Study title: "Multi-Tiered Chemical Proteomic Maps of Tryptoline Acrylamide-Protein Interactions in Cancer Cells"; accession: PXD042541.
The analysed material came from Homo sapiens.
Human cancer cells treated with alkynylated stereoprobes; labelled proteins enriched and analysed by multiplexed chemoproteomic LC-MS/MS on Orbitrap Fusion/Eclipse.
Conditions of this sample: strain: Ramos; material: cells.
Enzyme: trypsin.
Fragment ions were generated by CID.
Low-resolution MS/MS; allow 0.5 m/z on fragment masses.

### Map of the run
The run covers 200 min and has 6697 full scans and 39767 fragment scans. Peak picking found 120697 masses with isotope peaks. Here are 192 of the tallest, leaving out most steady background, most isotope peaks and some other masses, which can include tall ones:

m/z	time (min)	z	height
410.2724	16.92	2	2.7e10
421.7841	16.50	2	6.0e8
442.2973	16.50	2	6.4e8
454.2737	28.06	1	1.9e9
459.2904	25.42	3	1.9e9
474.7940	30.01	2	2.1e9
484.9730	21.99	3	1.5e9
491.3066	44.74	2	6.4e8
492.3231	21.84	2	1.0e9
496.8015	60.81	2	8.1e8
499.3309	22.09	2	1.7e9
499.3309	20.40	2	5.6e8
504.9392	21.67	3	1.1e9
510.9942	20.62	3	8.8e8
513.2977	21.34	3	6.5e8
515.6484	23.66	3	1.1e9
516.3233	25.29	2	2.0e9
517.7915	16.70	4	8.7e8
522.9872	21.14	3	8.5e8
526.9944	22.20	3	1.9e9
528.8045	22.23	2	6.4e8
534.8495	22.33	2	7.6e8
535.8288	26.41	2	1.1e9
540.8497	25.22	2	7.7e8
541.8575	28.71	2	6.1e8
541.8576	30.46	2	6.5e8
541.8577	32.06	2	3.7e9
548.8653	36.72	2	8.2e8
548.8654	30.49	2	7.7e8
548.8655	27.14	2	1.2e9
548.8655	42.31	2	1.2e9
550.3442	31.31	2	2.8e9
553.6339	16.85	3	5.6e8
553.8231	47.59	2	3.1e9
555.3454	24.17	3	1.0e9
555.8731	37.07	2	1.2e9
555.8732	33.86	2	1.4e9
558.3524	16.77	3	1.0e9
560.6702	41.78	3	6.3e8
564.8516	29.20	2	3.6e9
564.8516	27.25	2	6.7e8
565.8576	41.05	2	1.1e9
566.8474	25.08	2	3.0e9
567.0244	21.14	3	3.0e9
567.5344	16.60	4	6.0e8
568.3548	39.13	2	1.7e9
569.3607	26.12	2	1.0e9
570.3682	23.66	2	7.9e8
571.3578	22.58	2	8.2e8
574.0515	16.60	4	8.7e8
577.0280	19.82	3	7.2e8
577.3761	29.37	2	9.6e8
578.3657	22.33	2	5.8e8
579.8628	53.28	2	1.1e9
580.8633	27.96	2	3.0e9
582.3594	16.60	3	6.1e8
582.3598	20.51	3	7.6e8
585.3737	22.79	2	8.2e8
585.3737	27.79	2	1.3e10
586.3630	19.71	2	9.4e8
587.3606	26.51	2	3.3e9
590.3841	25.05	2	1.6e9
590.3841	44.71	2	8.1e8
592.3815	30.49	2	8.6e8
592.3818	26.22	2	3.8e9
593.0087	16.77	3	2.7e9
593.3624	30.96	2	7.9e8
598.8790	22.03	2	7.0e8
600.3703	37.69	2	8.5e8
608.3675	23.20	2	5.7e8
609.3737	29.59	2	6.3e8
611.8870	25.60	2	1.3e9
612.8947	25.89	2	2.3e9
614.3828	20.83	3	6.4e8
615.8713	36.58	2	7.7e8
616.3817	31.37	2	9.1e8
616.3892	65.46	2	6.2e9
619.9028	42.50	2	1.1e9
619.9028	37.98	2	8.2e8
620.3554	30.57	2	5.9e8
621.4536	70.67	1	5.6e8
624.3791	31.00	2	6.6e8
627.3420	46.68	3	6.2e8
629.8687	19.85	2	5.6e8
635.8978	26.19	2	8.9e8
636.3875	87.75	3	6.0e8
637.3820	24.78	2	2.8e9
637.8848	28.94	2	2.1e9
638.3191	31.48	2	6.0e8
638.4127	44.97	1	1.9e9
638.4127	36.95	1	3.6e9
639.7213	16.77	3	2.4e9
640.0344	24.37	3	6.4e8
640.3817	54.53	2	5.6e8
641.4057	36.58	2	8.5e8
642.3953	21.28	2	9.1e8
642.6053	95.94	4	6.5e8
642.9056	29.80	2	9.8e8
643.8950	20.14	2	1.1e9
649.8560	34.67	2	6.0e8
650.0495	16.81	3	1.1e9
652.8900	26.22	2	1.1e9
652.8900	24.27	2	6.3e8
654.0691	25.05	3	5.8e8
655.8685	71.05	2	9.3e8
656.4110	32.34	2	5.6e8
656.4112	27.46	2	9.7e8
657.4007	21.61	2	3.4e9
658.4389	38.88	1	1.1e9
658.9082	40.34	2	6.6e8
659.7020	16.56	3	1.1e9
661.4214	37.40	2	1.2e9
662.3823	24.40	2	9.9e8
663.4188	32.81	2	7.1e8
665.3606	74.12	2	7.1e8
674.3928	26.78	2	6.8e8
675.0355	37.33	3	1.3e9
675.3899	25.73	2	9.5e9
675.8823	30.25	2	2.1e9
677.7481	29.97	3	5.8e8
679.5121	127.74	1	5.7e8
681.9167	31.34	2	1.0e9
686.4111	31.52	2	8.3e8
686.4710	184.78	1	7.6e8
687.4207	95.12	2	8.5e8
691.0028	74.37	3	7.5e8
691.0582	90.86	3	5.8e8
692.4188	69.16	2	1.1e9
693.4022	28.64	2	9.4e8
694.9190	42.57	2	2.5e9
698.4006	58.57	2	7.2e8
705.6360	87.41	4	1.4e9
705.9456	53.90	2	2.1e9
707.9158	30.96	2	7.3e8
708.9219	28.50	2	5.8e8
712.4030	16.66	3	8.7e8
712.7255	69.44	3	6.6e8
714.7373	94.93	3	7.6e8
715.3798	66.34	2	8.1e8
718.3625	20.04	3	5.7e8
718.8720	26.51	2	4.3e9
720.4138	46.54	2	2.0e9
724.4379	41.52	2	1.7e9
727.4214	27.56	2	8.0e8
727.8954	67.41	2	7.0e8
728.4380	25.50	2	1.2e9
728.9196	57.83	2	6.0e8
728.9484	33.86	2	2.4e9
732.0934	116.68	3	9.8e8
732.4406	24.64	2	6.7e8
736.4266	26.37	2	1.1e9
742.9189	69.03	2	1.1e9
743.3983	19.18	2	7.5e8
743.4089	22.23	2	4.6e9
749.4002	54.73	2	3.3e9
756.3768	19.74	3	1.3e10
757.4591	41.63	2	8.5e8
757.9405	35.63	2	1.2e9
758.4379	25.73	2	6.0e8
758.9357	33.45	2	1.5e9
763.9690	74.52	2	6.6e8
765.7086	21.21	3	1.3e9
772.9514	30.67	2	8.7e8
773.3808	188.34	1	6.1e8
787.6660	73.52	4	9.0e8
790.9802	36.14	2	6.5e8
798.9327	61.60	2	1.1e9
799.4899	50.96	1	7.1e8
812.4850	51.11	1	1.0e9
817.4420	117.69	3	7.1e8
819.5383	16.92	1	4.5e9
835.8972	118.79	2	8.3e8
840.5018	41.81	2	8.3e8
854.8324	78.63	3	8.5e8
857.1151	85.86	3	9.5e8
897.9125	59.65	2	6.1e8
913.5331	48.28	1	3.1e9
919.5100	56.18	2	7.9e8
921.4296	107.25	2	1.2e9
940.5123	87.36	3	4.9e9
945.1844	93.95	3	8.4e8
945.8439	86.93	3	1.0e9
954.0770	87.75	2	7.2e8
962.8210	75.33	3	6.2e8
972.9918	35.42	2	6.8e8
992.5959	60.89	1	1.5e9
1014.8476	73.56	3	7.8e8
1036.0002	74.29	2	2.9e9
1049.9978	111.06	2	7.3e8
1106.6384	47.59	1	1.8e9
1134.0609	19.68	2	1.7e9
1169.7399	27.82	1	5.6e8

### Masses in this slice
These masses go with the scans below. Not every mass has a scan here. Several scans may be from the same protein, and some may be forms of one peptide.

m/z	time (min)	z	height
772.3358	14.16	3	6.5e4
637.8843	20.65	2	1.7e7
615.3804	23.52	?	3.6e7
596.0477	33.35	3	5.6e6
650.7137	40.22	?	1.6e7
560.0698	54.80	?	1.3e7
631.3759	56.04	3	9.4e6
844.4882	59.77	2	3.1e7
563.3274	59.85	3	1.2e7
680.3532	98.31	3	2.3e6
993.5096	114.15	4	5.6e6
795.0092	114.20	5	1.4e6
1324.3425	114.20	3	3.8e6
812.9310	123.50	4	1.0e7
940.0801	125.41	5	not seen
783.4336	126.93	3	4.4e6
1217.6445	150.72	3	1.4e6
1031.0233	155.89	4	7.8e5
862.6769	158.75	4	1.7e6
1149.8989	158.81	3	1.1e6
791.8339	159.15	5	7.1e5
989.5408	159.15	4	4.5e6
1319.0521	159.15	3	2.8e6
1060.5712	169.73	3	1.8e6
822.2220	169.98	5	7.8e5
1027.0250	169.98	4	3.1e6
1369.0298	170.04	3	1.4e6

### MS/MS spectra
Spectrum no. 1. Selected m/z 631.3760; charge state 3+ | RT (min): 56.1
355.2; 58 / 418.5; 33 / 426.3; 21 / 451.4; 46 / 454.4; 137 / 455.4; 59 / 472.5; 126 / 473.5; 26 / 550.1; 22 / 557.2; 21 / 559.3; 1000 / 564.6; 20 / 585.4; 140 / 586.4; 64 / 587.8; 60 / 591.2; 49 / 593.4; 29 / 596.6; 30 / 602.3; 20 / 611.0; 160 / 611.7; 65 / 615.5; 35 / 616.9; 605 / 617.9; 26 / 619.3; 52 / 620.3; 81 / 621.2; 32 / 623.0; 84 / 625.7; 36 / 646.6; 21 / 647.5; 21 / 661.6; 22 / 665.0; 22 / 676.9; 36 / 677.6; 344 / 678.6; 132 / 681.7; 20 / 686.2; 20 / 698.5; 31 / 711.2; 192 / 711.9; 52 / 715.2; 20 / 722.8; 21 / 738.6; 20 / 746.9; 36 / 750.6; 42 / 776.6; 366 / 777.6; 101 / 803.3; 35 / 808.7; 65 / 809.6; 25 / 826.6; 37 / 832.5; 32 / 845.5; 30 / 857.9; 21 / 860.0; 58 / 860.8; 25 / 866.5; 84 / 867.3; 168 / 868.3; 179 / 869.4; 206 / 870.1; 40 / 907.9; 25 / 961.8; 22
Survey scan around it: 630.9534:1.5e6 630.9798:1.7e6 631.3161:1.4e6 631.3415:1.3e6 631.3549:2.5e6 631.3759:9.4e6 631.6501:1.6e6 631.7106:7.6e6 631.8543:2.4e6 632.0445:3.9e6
Peak labels: 418.5 is b1, 454.4 is y4-H2O or y9+++, 472.5 is y4, 473.5 is y4 isotope, 559.3 is y7++, 661.6 is b3, 711.2 is b7++, 776.6 is b4, 777.6 is b4 isotope
Possible peptides:
  (+304.21)-INEDPK(+304.21)DALLR (low, 50%)
  something else (low, 50%)
Source protein: Kinesin-like protein KIF3A (KIF3A, Q9Y496) (or a close relative), if the peptide is right

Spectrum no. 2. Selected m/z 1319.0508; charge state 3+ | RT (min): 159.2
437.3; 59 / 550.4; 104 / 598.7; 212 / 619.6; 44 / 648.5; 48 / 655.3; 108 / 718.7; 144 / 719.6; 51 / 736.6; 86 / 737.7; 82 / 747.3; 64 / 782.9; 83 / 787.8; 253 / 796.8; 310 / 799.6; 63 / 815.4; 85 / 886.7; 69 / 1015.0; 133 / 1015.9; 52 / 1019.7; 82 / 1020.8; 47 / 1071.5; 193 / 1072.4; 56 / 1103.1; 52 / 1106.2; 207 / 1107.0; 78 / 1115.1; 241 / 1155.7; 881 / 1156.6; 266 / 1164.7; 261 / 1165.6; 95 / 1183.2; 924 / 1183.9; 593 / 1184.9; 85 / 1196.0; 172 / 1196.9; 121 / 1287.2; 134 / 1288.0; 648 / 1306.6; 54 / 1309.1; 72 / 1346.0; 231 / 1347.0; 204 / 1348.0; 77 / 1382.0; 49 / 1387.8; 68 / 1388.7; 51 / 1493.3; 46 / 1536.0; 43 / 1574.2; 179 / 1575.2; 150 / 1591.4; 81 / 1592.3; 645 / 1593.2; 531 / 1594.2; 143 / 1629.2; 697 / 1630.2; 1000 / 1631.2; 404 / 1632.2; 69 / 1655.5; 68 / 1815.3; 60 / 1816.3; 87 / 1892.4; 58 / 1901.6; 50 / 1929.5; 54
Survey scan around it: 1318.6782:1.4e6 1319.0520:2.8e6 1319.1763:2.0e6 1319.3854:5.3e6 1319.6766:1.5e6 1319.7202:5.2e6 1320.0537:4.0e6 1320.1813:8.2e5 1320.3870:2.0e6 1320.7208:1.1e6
Peak labels: 598.7 is b5++, 648.5 is b3, 655.3 is b6++, 747.3 is b8++, 787.8 is b9-H2O++, 796.8 is b9++, 799.6 is y6, 815.4 is y14++, 886.7 is y7, 1015.0 is b13++ or y8, 1071.5 is b14++, 1115.1 is b15++, 1196.0 is b5, 1196.9 is b5 isotope, 1309.1 is b6, 1346.0 is y11, 1347.0 is y11 isotope, 1493.3 is b8, 1574.2 is b9-H2O, 1575.2 is b9-H2O isotope, 1592.3 is b9, 1593.2 is b9 isotope, 1629.2 is y14, 1815.3 is y16
Possible peptides:
  (+304.21)-LDDK(+304.21)DLPSVPPLELSVPADYPAQSPLWIDR (fairly high, 90%)
Source protein: Mediator of RNA polymerase II transcription subunit 15 (MED15, Q96RN5)

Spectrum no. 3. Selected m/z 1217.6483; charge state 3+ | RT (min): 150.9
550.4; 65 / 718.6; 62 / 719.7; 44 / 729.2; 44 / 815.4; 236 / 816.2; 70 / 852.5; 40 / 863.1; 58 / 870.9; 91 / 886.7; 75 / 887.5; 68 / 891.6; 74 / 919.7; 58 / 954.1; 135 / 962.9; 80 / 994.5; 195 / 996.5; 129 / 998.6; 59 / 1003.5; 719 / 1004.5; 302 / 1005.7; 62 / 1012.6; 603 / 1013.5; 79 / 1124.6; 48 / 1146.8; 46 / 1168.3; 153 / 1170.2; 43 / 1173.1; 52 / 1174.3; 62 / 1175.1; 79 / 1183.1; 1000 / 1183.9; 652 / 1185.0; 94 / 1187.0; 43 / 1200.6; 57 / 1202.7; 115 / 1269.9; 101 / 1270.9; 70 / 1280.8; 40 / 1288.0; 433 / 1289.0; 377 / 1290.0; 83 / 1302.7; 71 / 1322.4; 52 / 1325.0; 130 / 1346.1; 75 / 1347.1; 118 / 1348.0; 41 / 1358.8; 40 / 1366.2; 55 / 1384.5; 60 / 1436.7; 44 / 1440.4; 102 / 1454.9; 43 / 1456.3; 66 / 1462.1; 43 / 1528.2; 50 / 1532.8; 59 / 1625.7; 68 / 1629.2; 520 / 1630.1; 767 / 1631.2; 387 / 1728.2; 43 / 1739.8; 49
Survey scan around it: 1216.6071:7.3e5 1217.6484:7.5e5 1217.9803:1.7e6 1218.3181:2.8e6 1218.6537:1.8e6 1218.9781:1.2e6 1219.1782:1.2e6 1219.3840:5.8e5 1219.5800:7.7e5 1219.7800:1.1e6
Peak labels: 815.4 is y14++, 886.7 is y7, 891.6 is b5, 962.9 is b15++, 1003.5 is b16-H2O++, 1012.6 is b16++, 1269.9 is b9-H2O, 1288.0 is b9, 1289.0 is b9 isotope, 1346.1 is y11, 1629.2 is y14, 1728.2 is y15
Possible peptides:
  LDDK(+304.21)DLPSVPPLELSVPADYPAQSPLWIDR (low, 40%)
  something else (low, 60%)
Source protein: Mediator of RNA polymerase II transcription subunit 15 (MED15, Q96RN5), if the peptide is right

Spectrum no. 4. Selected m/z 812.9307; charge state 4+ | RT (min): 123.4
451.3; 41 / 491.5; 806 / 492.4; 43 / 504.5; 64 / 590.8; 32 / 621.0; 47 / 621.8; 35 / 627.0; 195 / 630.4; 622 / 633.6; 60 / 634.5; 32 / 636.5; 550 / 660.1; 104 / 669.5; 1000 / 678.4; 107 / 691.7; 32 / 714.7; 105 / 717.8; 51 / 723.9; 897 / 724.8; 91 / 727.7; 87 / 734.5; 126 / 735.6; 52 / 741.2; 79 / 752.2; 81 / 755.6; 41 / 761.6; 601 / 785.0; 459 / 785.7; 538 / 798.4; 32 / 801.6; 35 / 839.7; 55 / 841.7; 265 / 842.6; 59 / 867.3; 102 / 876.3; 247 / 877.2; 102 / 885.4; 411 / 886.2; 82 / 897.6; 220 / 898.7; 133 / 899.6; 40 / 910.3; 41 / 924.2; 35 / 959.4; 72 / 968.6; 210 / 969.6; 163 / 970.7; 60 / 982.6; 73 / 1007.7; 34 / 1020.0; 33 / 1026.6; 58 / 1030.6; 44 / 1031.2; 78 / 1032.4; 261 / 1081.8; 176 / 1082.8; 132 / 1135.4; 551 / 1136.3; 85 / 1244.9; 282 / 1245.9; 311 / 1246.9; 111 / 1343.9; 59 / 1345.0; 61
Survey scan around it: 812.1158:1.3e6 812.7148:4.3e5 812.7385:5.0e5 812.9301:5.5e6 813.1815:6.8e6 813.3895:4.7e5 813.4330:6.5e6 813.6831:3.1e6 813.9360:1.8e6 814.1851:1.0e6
Peak labels: 491.5 is b3++, 504.5 is y4, 633.6 is y5, 634.5 is y5 isotope, 636.5 is b11+++, 678.4 is b6++, 723.9 is b13+++, 727.7 is b7++, 734.5 is y6, 735.6 is y6 isotope, 741.2 is y12++, 761.6 is b14+++, 885.4 is b10++, 897.6 is y7, 968.6 is y8, 969.6 is y8 isotope, 1081.8 is y9, 1082.8 is y9 isotope, 1244.9 is y10, 1343.9 is y11, 1345.0 is y11 isotope
Possible peptides:
  (+304.21)-EK(+304.21)DPFEVDLSHVYLAYTEESLR (high, 99%)
Source protein: Kinesin-like protein KIF3A (KIF3A, Q9Y496)

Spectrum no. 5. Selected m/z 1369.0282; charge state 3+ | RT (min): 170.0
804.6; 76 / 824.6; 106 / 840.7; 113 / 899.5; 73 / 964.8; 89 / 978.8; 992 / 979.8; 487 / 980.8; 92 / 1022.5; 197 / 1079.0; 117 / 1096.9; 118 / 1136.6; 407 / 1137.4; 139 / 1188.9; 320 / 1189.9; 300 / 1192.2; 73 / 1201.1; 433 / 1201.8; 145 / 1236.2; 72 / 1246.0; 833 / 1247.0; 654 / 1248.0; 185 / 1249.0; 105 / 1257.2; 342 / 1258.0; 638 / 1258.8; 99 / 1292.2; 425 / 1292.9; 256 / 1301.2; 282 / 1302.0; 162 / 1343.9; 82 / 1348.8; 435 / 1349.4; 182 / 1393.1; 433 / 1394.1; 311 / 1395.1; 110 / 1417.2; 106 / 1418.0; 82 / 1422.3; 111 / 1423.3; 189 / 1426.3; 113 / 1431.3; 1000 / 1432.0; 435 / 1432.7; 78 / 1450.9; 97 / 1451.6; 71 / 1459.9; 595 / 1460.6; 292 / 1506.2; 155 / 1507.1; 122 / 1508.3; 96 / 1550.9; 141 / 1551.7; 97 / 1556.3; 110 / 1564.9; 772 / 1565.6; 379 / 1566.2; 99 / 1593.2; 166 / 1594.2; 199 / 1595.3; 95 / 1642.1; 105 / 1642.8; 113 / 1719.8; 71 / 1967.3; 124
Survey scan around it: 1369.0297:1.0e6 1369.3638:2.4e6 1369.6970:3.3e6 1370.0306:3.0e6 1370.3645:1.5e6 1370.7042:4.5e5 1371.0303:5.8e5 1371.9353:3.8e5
Peak labels: 824.6 is y8, 840.7 is b5, 964.8 is b7-H2O or b15++, 978.8 is y10, 979.8 is y10 isotope, 1079.0 is b17++, 1096.9 is b8, 1188.9 is y12, 1189.9 is y12 isotope, 1246.0 is y13, 1247.0 is y13 isotope, 1257.2 is b20++, 1393.1 is y14, 1394.1 is y14 isotope, 1506.2 is y15, 1507.1 is y15 isotope, 1593.2 is y16, 1594.2 is y16 isotope, 1719.8 is y33++
Possible peptides:
  (+304.21)-LLHGDAANC(+57.02)PSLENMDLDELSLFGPLPGPGPALVDR (fairly high, 90%)
Source protein: Cytohesin-interacting protein (CYTIP, O60759)

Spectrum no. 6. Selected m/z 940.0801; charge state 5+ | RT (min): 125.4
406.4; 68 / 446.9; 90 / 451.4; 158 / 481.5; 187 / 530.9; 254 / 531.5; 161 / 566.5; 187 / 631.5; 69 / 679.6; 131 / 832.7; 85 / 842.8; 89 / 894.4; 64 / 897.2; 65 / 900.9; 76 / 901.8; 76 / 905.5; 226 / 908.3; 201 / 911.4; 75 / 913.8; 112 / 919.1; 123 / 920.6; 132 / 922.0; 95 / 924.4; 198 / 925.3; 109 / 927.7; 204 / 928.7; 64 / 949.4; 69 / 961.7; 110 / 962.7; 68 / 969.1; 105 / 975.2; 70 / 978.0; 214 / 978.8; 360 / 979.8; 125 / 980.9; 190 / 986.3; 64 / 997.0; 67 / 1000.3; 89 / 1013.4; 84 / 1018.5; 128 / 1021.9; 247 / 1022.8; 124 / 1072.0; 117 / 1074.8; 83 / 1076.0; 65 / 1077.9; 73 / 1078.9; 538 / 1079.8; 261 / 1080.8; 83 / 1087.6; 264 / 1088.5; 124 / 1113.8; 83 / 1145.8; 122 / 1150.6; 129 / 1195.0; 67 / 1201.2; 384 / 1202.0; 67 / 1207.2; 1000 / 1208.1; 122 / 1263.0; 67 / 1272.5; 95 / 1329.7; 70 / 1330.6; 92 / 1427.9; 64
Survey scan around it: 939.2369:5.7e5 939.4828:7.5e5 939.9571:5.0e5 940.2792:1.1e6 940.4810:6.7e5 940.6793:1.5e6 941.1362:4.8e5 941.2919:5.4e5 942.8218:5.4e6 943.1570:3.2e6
Peak labels: 406.4 is b1, 451.4 is y1, 566.5 is y2, 631.5 is b3, 679.6 is y3, 842.8 is y4, 894.4 is y13++, 961.7 is b6-H2O, 1021.9 is y16++, 1078.9 is b7, 1079.8 is b7 isotope, 1272.5 is y21++, 1427.9 is y9
Possible peptides:
  (+304.21)-TPQNFSVPSPGPLNTPVNPSSVMSPAGSSQAEEQQYLDK(+304.21) with an M+2 precursor (medium, 75%)
  something else (very low, 25%)
Source protein: Mediator of RNA polymerase II transcription subunit 15 (MED15, Q96RN5), if the peptide is right

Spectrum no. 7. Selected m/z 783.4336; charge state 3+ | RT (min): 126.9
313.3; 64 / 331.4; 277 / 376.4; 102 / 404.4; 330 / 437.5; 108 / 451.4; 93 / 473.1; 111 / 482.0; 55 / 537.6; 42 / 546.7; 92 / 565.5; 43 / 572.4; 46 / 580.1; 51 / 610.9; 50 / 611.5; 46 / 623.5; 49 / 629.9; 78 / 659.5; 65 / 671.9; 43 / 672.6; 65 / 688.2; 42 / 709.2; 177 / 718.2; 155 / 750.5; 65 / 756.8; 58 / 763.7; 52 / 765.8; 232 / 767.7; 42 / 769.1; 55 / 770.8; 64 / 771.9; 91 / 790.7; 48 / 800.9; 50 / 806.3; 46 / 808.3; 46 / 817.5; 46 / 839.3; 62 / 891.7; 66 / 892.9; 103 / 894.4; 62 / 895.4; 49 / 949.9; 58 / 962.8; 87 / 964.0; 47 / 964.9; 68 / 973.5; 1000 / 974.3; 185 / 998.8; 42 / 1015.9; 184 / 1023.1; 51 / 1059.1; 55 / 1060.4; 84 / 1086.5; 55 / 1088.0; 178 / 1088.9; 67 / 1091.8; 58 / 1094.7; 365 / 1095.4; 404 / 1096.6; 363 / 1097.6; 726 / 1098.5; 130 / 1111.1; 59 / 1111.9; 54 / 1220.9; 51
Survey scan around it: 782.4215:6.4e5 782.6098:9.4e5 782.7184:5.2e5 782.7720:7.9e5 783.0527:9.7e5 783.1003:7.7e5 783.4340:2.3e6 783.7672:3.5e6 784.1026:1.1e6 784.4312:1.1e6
Peak labels: 313.3 is y2-H2O, 331.4 is y2, 376.4 is a1, 404.4 is b1, 546.7 is b8++, 572.4 is b3, 659.5 is b4, 672.6 is y5, 709.2 is b11-H2O++, 718.2 is b11++, 765.8 is b12-H2O++, 790.7 is b5, 839.3 is b13++, 891.7 is b6, 962.8 is b7, 998.8 is y8-NH3, 1015.9 is y8, 1088.0 is b17++, 1091.8 is b8, 1220.9 is b9
Possible peptides:
  (+304.21)-VPASMTAEELTLEILDRR (high, 99%)
Source protein: Arf-GAP with Rho-GAP domain, ANK repeat and PH domain-containing protein 1 (ARAP1, Q96P48)

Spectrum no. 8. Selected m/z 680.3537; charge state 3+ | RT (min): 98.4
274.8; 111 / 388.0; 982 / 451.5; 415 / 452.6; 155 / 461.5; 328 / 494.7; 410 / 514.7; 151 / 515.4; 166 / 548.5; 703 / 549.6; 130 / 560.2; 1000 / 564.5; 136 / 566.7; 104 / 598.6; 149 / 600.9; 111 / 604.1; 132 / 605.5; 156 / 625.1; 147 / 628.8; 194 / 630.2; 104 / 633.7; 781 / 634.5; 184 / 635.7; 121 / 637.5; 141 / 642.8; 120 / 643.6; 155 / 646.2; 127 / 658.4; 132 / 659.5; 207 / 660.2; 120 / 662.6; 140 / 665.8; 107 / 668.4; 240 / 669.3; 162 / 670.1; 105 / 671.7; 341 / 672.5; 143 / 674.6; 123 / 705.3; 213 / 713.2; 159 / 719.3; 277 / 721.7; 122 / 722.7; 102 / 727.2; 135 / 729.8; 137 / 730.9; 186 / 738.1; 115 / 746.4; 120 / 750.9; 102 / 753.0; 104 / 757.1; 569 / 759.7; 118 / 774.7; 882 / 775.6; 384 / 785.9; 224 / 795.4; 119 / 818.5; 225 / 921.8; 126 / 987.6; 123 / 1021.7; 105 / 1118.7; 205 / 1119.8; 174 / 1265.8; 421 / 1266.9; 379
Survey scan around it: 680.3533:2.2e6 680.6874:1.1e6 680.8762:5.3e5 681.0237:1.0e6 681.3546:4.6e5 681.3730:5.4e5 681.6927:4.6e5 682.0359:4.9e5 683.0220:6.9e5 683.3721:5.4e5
Peak labels: 274.8 is y2++ or b2++, 388.0 is y4++, 451.5 is y1, 452.6 is y1 isotope, 461.5 is y5++, 494.7 is b5++, 548.5 is y2 or b2, 560.2 is b6++, 633.7 is b7++, 674.6 is precursor-H2O+++, 746.4 is y9++ or b9++, 774.7 is y4, 775.6 is y4 isotope, 921.8 is y5, 987.6 is b5, 1118.7 is b6, 1119.8 is b6 isotope, 1265.8 is b7, 1266.9 is b7 isotope
Possible peptides:
  (+304.21)-NEEYFMFPEPK(+304.21) (high, 99%)
Source protein: Maternal embryonic leucine zipper kinase (MELK, Q14680)

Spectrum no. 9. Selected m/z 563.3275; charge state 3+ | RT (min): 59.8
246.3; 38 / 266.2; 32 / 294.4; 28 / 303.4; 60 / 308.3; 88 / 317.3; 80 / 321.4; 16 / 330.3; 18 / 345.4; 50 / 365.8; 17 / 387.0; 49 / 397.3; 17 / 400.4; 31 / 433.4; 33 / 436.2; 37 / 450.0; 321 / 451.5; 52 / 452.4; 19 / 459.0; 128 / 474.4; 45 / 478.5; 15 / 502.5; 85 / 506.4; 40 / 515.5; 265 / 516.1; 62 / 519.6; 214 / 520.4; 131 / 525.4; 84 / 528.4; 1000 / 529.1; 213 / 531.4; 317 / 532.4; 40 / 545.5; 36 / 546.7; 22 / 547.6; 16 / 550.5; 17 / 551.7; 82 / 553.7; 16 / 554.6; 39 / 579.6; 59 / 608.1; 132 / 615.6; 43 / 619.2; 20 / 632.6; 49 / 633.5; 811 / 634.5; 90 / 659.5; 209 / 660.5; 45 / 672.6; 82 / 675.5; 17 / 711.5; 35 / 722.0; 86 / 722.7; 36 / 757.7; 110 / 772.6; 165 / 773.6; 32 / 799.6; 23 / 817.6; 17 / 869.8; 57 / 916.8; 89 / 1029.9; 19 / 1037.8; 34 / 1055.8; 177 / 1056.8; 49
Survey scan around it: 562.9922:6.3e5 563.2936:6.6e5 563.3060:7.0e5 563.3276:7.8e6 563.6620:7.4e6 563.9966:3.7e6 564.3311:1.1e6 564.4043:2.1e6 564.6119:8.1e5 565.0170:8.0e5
Peak labels: 246.3 is y2, 266.2 is y5++, 345.4 is y3, 387.0 is y7++, 433.4 is b1, 450.0 is b6-H2O++, 459.0 is b6++, 474.4 is y4, 502.5 is b2-H2O, 506.4 is b7-H2O++, 515.5 is b7++, 519.6 is y10-H2O++, 528.4 is y10++, 531.4 is y5, 532.4 is y5 isotope, 579.6 is b8++, 608.1 is b9++, 615.6 is b3-H2O, 633.5 is b3, 634.5 is b3 isotope, 659.5 is y6, 660.5 is y6 isotope, 672.6 is b10++, 722.0 is b11++, 757.7 is b12++, 772.6 is y7, 773.6 is y7 isotope, 799.6 is b5-H2O, 817.6 is b5, 916.8 is b6, 1055.8 is y10, 1056.8 is y10 isotope
Possible peptides:
  (+304.21)-QSIPSVLQGEVAR (high, 99%)
Source protein: Mediator of RNA polymerase II transcription subunit 15 (MED15, Q96RN5)

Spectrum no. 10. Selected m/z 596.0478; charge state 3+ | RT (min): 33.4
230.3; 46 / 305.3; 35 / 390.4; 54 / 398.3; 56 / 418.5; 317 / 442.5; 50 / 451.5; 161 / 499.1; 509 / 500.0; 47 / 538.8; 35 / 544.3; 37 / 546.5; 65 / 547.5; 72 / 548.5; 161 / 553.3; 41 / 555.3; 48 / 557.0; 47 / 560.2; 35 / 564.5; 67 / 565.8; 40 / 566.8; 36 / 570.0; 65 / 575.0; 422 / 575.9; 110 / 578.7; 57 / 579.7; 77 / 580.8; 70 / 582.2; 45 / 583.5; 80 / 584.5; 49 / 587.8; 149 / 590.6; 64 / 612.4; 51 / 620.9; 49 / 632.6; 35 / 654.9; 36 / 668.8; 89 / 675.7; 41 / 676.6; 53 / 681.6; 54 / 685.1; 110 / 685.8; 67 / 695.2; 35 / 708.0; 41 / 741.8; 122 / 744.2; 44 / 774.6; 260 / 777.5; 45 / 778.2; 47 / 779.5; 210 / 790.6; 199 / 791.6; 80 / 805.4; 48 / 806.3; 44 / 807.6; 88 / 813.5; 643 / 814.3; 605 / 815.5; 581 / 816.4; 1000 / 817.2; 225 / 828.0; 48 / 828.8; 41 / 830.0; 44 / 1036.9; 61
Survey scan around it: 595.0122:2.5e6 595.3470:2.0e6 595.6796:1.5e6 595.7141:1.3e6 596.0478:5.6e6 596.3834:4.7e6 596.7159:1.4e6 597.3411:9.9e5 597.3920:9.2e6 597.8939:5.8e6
Peak labels: 390.4 is a1, 418.5 is b1, 451.5 is y1, 499.1 is y3++, 547.5 is b2, 668.8 is b6++, 685.1 is y6++, 790.6 is b4, 791.6 is b4 isotope
Possible peptides:
  (+304.21)-LEQDIK(+304.21)K(+304.21) (fairly high, 90%)
  (+304.21)-ELENK(+304.21)LK(+304.21) (very low, 5%)
The evidence is split between these peptides.
Source protein: Macoilin (MACO1, Q8N5G2)

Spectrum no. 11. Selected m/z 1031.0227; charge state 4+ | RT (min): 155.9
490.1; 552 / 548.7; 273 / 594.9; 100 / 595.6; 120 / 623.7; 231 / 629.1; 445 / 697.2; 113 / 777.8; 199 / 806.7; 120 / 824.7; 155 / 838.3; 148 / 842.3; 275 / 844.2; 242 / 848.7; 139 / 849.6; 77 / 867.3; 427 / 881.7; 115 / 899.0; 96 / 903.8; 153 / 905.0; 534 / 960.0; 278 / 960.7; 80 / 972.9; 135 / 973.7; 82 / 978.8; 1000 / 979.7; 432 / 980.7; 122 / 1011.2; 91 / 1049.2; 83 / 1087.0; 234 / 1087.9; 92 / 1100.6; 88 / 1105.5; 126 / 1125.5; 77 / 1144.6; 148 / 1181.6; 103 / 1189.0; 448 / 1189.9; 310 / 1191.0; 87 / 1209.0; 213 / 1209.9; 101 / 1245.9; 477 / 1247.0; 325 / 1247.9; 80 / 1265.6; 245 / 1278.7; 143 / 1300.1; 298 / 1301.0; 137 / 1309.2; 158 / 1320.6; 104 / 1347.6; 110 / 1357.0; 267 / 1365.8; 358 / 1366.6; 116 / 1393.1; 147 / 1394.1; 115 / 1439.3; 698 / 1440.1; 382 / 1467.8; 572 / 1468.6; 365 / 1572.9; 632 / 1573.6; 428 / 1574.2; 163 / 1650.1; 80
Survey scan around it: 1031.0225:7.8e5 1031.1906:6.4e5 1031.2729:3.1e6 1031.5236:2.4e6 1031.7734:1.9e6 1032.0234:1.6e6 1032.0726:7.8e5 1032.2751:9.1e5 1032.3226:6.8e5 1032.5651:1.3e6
Compared with scan 5, this peptide measures about 16.00 Da heavier. Recurring here: that scan's y8, y10, y12, y13 and y14. Moved by the same mass, divided by the ion's charge: scan 5's b17++ to 1087.0.
Peak labels: 490.1 is y10++, 623.7 is y13++, 629.1 is b9++, 697.2 is y14++, 777.8 is b12++, 806.7 is y8-H2O, 824.7 is y8, 842.3 is b13++, 881.7 is y9, 960.7 is y10-H2O, 972.9 is b15++, 978.8 is y10, 979.7 is y10 isotope, 1087.0 is b17++, 1189.0 is y12, 1189.9 is y12 isotope, 1209.0 is b19++, 1245.9 is y13, 1247.0 is y13 isotope, 1393.1 is y14, 1394.1 is y14 isotope
Possible peptides:
  (+304.21)-LLHGDAANC(+57.02)PSLENM(+15.99)DLDELSLFGPLPGPGPALVDR (fairly high, 90%)
Source protein: Cytohesin-interacting protein (CYTIP, O60759)

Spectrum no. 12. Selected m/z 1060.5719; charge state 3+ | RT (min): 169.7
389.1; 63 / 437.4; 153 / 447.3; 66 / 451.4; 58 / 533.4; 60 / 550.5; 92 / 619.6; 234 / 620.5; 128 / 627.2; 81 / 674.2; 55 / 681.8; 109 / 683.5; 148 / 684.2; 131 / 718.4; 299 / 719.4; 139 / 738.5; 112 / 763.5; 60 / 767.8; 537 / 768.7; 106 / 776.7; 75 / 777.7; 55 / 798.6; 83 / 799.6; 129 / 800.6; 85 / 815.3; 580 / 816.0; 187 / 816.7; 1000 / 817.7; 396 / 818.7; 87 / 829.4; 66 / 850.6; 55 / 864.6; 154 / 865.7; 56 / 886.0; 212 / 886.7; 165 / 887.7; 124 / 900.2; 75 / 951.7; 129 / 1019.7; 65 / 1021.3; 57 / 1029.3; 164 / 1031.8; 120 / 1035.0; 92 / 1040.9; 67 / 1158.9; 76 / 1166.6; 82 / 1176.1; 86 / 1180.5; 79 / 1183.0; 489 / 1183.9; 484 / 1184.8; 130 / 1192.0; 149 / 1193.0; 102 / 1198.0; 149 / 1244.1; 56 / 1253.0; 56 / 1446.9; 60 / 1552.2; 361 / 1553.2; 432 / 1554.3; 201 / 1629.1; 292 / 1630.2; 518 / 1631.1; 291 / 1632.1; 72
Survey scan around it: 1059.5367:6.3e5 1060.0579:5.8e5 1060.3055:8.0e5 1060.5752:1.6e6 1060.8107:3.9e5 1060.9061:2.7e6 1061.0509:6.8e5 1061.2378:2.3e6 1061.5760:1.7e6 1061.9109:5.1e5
Relative to scan 2, this peptide measures about 775.44 Da lighter. Shared peaks include that scan's y6, y7, y14 and y14++. Moved by the same mass: that scan's b6 to 533.4 (b2 here), b9 to 816.7 (b5 here).
Peak labels: 533.4 is b2, 627.2 is b9++, 776.7 is b12++, 798.6 is b5-H2O, 799.6 is y6, 800.6 is y6 isotope, 815.3 is y14++, 816.7 is b5, 817.7 is b5 isotope, 864.6 is y15++, 886.7 is y7, 1029.3 is y18++, 1183.0 is y10 or y21++, 1253.0 is b9, 1552.2 is b12, 1553.2 is b12 isotope, 1629.1 is y14
Possible peptides:
  (+304.21)-DLPSVPPLELSVPADYPAQSPLWIDR (fairly high, 90%)
Source protein: Mediator of RNA polymerase II transcription subunit 15 (MED15, Q96RN5)

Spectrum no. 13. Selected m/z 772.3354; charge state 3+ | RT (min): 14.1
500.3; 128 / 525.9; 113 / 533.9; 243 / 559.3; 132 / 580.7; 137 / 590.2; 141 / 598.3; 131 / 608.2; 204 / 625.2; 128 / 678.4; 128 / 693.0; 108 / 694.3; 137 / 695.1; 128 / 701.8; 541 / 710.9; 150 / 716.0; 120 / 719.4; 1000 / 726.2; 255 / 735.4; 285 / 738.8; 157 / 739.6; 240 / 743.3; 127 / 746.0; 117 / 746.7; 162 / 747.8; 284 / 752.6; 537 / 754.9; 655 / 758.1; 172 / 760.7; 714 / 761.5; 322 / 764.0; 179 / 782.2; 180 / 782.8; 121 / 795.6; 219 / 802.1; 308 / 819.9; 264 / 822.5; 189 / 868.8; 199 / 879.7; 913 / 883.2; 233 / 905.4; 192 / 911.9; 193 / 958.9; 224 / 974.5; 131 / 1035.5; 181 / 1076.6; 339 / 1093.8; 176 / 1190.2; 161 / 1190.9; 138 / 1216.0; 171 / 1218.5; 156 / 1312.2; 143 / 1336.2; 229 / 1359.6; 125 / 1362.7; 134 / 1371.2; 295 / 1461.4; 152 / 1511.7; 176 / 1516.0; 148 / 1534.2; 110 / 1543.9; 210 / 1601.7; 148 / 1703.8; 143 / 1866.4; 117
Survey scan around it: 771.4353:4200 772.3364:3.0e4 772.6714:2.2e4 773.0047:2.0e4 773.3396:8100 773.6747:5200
Peak labels: none
Possible peptides: none found

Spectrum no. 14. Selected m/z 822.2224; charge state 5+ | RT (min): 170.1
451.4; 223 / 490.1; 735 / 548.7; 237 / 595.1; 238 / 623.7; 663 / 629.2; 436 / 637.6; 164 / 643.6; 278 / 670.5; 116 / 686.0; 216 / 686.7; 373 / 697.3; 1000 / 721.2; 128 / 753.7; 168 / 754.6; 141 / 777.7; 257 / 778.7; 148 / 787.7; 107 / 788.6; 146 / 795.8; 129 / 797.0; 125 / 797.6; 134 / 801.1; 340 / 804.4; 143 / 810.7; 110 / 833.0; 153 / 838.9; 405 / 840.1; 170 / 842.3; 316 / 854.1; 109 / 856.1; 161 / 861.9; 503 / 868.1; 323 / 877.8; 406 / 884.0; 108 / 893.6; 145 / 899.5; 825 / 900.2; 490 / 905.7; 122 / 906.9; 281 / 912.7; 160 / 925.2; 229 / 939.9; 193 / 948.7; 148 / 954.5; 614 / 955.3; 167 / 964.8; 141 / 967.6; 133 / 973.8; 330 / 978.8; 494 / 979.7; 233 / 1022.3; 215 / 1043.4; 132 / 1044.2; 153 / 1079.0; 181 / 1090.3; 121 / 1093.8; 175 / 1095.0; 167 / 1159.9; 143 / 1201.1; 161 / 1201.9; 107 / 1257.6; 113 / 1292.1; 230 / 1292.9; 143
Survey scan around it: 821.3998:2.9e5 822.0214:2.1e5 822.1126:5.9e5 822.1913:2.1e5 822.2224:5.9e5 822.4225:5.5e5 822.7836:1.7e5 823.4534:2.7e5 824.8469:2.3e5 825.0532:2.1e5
Peak labels: 490.1 is y10++, 623.7 is y13++, 629.2 is b9++, 670.5 is y6, 753.7 is y15++, 842.3 is b13++, 899.5 is b14++, 978.8 is y10, 979.7 is y10 isotope, 1079.0 is b17++, 1201.1 is b19++, 1257.6 is b9 or b20++
Possible peptides:
  (+304.21)-LLHGDAAN(+0.98)C(+57.02)PSLENMDLDELSLFGPLPGPGPALVDR with an M+1 precursor (very low, 35%)
  (+304.21)-LLHGDAANC(+57.02)PSLEN(+0.98)MDLDELSLFGPLPGPGPALVDR with an M+1 precursor (very low, 30%)
  (+304.21)-LLHGDAANC(+57.02)PSLENMDLDELSLFGPLPGPGPALVDR with an M+2 precursor (very low, 20%)
The 1 Da shift has two readings: isotope or deamidation.
Source protein: Cytohesin-interacting protein (CYTIP, O60759)

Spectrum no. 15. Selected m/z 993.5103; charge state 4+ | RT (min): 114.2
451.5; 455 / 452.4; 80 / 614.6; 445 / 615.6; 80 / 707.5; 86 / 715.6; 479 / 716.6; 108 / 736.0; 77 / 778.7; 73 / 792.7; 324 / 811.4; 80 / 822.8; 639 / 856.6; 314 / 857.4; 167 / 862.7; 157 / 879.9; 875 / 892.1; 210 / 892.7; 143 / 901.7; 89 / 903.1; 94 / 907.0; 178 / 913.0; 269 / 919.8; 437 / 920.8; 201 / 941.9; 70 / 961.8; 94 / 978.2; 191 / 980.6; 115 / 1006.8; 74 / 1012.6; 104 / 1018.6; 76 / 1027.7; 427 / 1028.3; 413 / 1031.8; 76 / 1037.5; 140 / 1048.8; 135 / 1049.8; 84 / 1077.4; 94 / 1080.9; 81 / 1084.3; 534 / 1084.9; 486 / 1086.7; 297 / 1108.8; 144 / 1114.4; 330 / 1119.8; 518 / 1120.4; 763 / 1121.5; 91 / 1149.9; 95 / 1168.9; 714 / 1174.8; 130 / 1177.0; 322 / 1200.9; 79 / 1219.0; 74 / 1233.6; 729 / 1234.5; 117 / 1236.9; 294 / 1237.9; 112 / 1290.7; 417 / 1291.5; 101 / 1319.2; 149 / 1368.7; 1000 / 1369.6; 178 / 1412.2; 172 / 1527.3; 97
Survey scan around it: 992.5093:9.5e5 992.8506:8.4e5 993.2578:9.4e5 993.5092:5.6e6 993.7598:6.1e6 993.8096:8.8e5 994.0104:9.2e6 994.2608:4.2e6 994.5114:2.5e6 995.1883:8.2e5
Peak labels: 451.5 is y1, 452.4 is y1 isotope, 614.6 is y2, 615.6 is y2 isotope, 707.5 is b10++, 715.6 is y3, 716.6 is y3 isotope, 736.0 is b11++, 792.7 is b12++, 856.6 is b13++, 862.7 is y4, 892.1 is b14++, 901.7 is y5-H2O, 903.1 is y14++, 919.8 is y5, 978.2 is b16++, 1018.6 is b17-H2O++, 1027.7 is b17++, 1031.8 is y6-NH3, 1048.8 is y6, 1049.8 is y6 isotope, 1084.3 is b18++, 1119.8 is b19++, 1149.9 is y7, 1177.0 is b20++, 1233.6 is b21++, 1236.9 is y8, 1237.9 is y8 isotope
Possible peptides:
  (+304.21)-IQEDSPAHC(+57.02)AGLQAGDVLANINGVSTEGFTYK(+304.21) (high, 99%)
Source protein: Cytohesin-interacting protein (CYTIP, O60759)

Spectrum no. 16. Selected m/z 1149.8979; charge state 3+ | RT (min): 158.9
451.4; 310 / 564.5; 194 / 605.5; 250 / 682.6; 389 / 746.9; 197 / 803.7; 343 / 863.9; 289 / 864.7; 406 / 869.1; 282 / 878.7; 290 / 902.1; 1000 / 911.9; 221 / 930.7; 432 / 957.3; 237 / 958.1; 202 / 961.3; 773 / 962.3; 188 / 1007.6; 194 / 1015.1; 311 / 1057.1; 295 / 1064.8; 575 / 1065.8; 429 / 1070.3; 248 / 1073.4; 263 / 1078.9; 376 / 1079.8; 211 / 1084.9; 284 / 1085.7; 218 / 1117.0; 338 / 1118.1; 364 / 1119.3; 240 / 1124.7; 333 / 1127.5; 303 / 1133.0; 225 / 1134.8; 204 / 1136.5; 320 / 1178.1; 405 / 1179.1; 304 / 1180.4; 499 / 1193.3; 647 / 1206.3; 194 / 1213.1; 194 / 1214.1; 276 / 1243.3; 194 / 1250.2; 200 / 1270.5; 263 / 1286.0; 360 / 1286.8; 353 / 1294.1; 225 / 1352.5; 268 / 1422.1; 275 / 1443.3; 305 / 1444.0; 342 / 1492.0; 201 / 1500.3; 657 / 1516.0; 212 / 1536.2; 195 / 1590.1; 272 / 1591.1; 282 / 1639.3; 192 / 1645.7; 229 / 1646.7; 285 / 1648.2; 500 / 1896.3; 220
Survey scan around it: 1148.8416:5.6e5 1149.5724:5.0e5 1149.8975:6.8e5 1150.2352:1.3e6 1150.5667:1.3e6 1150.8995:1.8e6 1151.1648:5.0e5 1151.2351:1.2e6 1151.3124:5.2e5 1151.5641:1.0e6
Peak labels: 451.4 is y1, 564.5 is y2, 863.9 is b11++, 878.7 is y4, 957.3 is b12++, 1007.6 is y5, 1064.8 is y6, 1065.8 is y6 isotope, 1078.9 is b14++, 1084.9 is b6, 1085.7 is b6 isotope, 1118.1 is y15++, 1178.1 is y7, 1179.1 is y7 isotope, 1286.0 is b18++, 1422.1 is y9, 1536.2 is y10, 1590.1 is b10, 1591.1 is b10 isotope
Possible peptides:
  (+304.21)-DYQEMIENYVHWNEDIGEWQLK(+304.21) (fairly high, 95%)
Source protein: Kinesin-like protein KIF3A (KIF3A, Q9Y496)

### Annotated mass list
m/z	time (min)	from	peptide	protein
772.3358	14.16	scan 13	unassigned	-
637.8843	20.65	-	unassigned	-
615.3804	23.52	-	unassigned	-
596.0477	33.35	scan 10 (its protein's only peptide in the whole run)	(+304.21)-LEQDIK(+304.21)K(+304.21)	MACO1 (rests on one peptide)
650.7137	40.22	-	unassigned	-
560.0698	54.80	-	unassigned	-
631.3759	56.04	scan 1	(+304.21)-INEDPK(+304.21)DALLR (uncertain)	KIF3A (or a close relative), if the peptide is right
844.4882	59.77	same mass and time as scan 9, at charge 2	(+304.21)-QSIPSVLQGEVAR	MED15
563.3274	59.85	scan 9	(+304.21)-QSIPSVLQGEVAR	MED15
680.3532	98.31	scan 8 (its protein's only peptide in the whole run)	(+304.21)-NEEYFMFPEPK(+304.21)	MELK (rests on one peptide)
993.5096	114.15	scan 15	(+304.21)-IQEDSPAHC(+57.02)AGLQAGDVLANINGVSTEGFTYK(+304.21)	CYTIP
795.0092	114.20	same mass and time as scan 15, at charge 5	(+304.21)-IQEDSPAHC(+57.02)AGLQAGDVLANINGVSTEGFTYK(+304.21)	CYTIP
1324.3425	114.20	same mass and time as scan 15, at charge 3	(+304.21)-IQEDSPAHC(+57.02)AGLQAGDVLANINGVSTEGFTYK(+304.21)	CYTIP
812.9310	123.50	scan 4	(+304.21)-EK(+304.21)DPFEVDLSHVYLAYTEESLR	KIF3A
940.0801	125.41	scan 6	(+304.21)-TPQNFSVPSPGPLNTPVNPSSVMSPAGSSQAEEQQYLDK(+304.21) with an M+2 precursor (uncertain)	MED15, if the peptide is right
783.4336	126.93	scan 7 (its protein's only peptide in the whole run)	(+304.21)-VPASMTAEELTLEILDRR	ARAP1 (rests on one peptide)
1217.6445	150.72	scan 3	LDDK(+304.21)DLPSVPPLELSVPADYPAQSPLWIDR (only a guess)	MED15, if the peptide is right
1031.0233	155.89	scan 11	(+304.21)-LLHGDAANC(+57.02)PSLENM(+15.99)DLDELSLFGPLPGPGPALVDR	CYTIP
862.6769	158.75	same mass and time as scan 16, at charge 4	(+304.21)-DYQEMIENYVHWNEDIGEWQLK(+304.21)	KIF3A
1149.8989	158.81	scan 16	(+304.21)-DYQEMIENYVHWNEDIGEWQLK(+304.21)	KIF3A
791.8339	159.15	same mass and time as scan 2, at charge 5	(+304.21)-LDDK(+304.21)DLPSVPPLELSVPADYPAQSPLWIDR	MED15
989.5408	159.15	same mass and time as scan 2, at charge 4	(+304.21)-LDDK(+304.21)DLPSVPPLELSVPADYPAQSPLWIDR	MED15
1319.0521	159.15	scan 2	(+304.21)-LDDK(+304.21)DLPSVPPLELSVPADYPAQSPLWIDR	MED15
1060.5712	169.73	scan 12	(+304.21)-DLPSVPPLELSVPADYPAQSPLWIDR	MED15
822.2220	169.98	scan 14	(+304.21)-LLHGDAAN(+0.98)C(+57.02)PSLENMDLDELSLFGPLPGPGPALVDR with an M+1 precursor (uncertain)	CYTIP
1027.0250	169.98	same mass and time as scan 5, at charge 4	(+304.21)-LLHGDAANC(+57.02)PSLENMDLDELSLFGPLPGPGPALVDR	CYTIP
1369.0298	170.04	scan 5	(+304.21)-LLHGDAANC(+57.02)PSLENMDLDELSLFGPLPGPGPALVDR	CYTIP

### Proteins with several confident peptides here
- Scans 2, 9 and 12: 3 peptides of Mediator of RNA polymerase II transcription subunit 15 (MED15, Q96RN5). These scans cover residues 672-684 and 710-739 of its 788 residues. Scans 3 and 6 may belong here too.
- Scans 4 and 16: 2 peptides of Kinesin-like protein KIF3A (KIF3A, Q9Y496). These scans cover residues 599-620 and 640-661 of its 699 residues. Scan 1 may belong here too.
- Scans 5, 11, 14 and 15: 2 peptides of Cytohesin-interacting protein (CYTIP, O60759). These scans cover residues 114-145 and 202-237 of its 359 residues.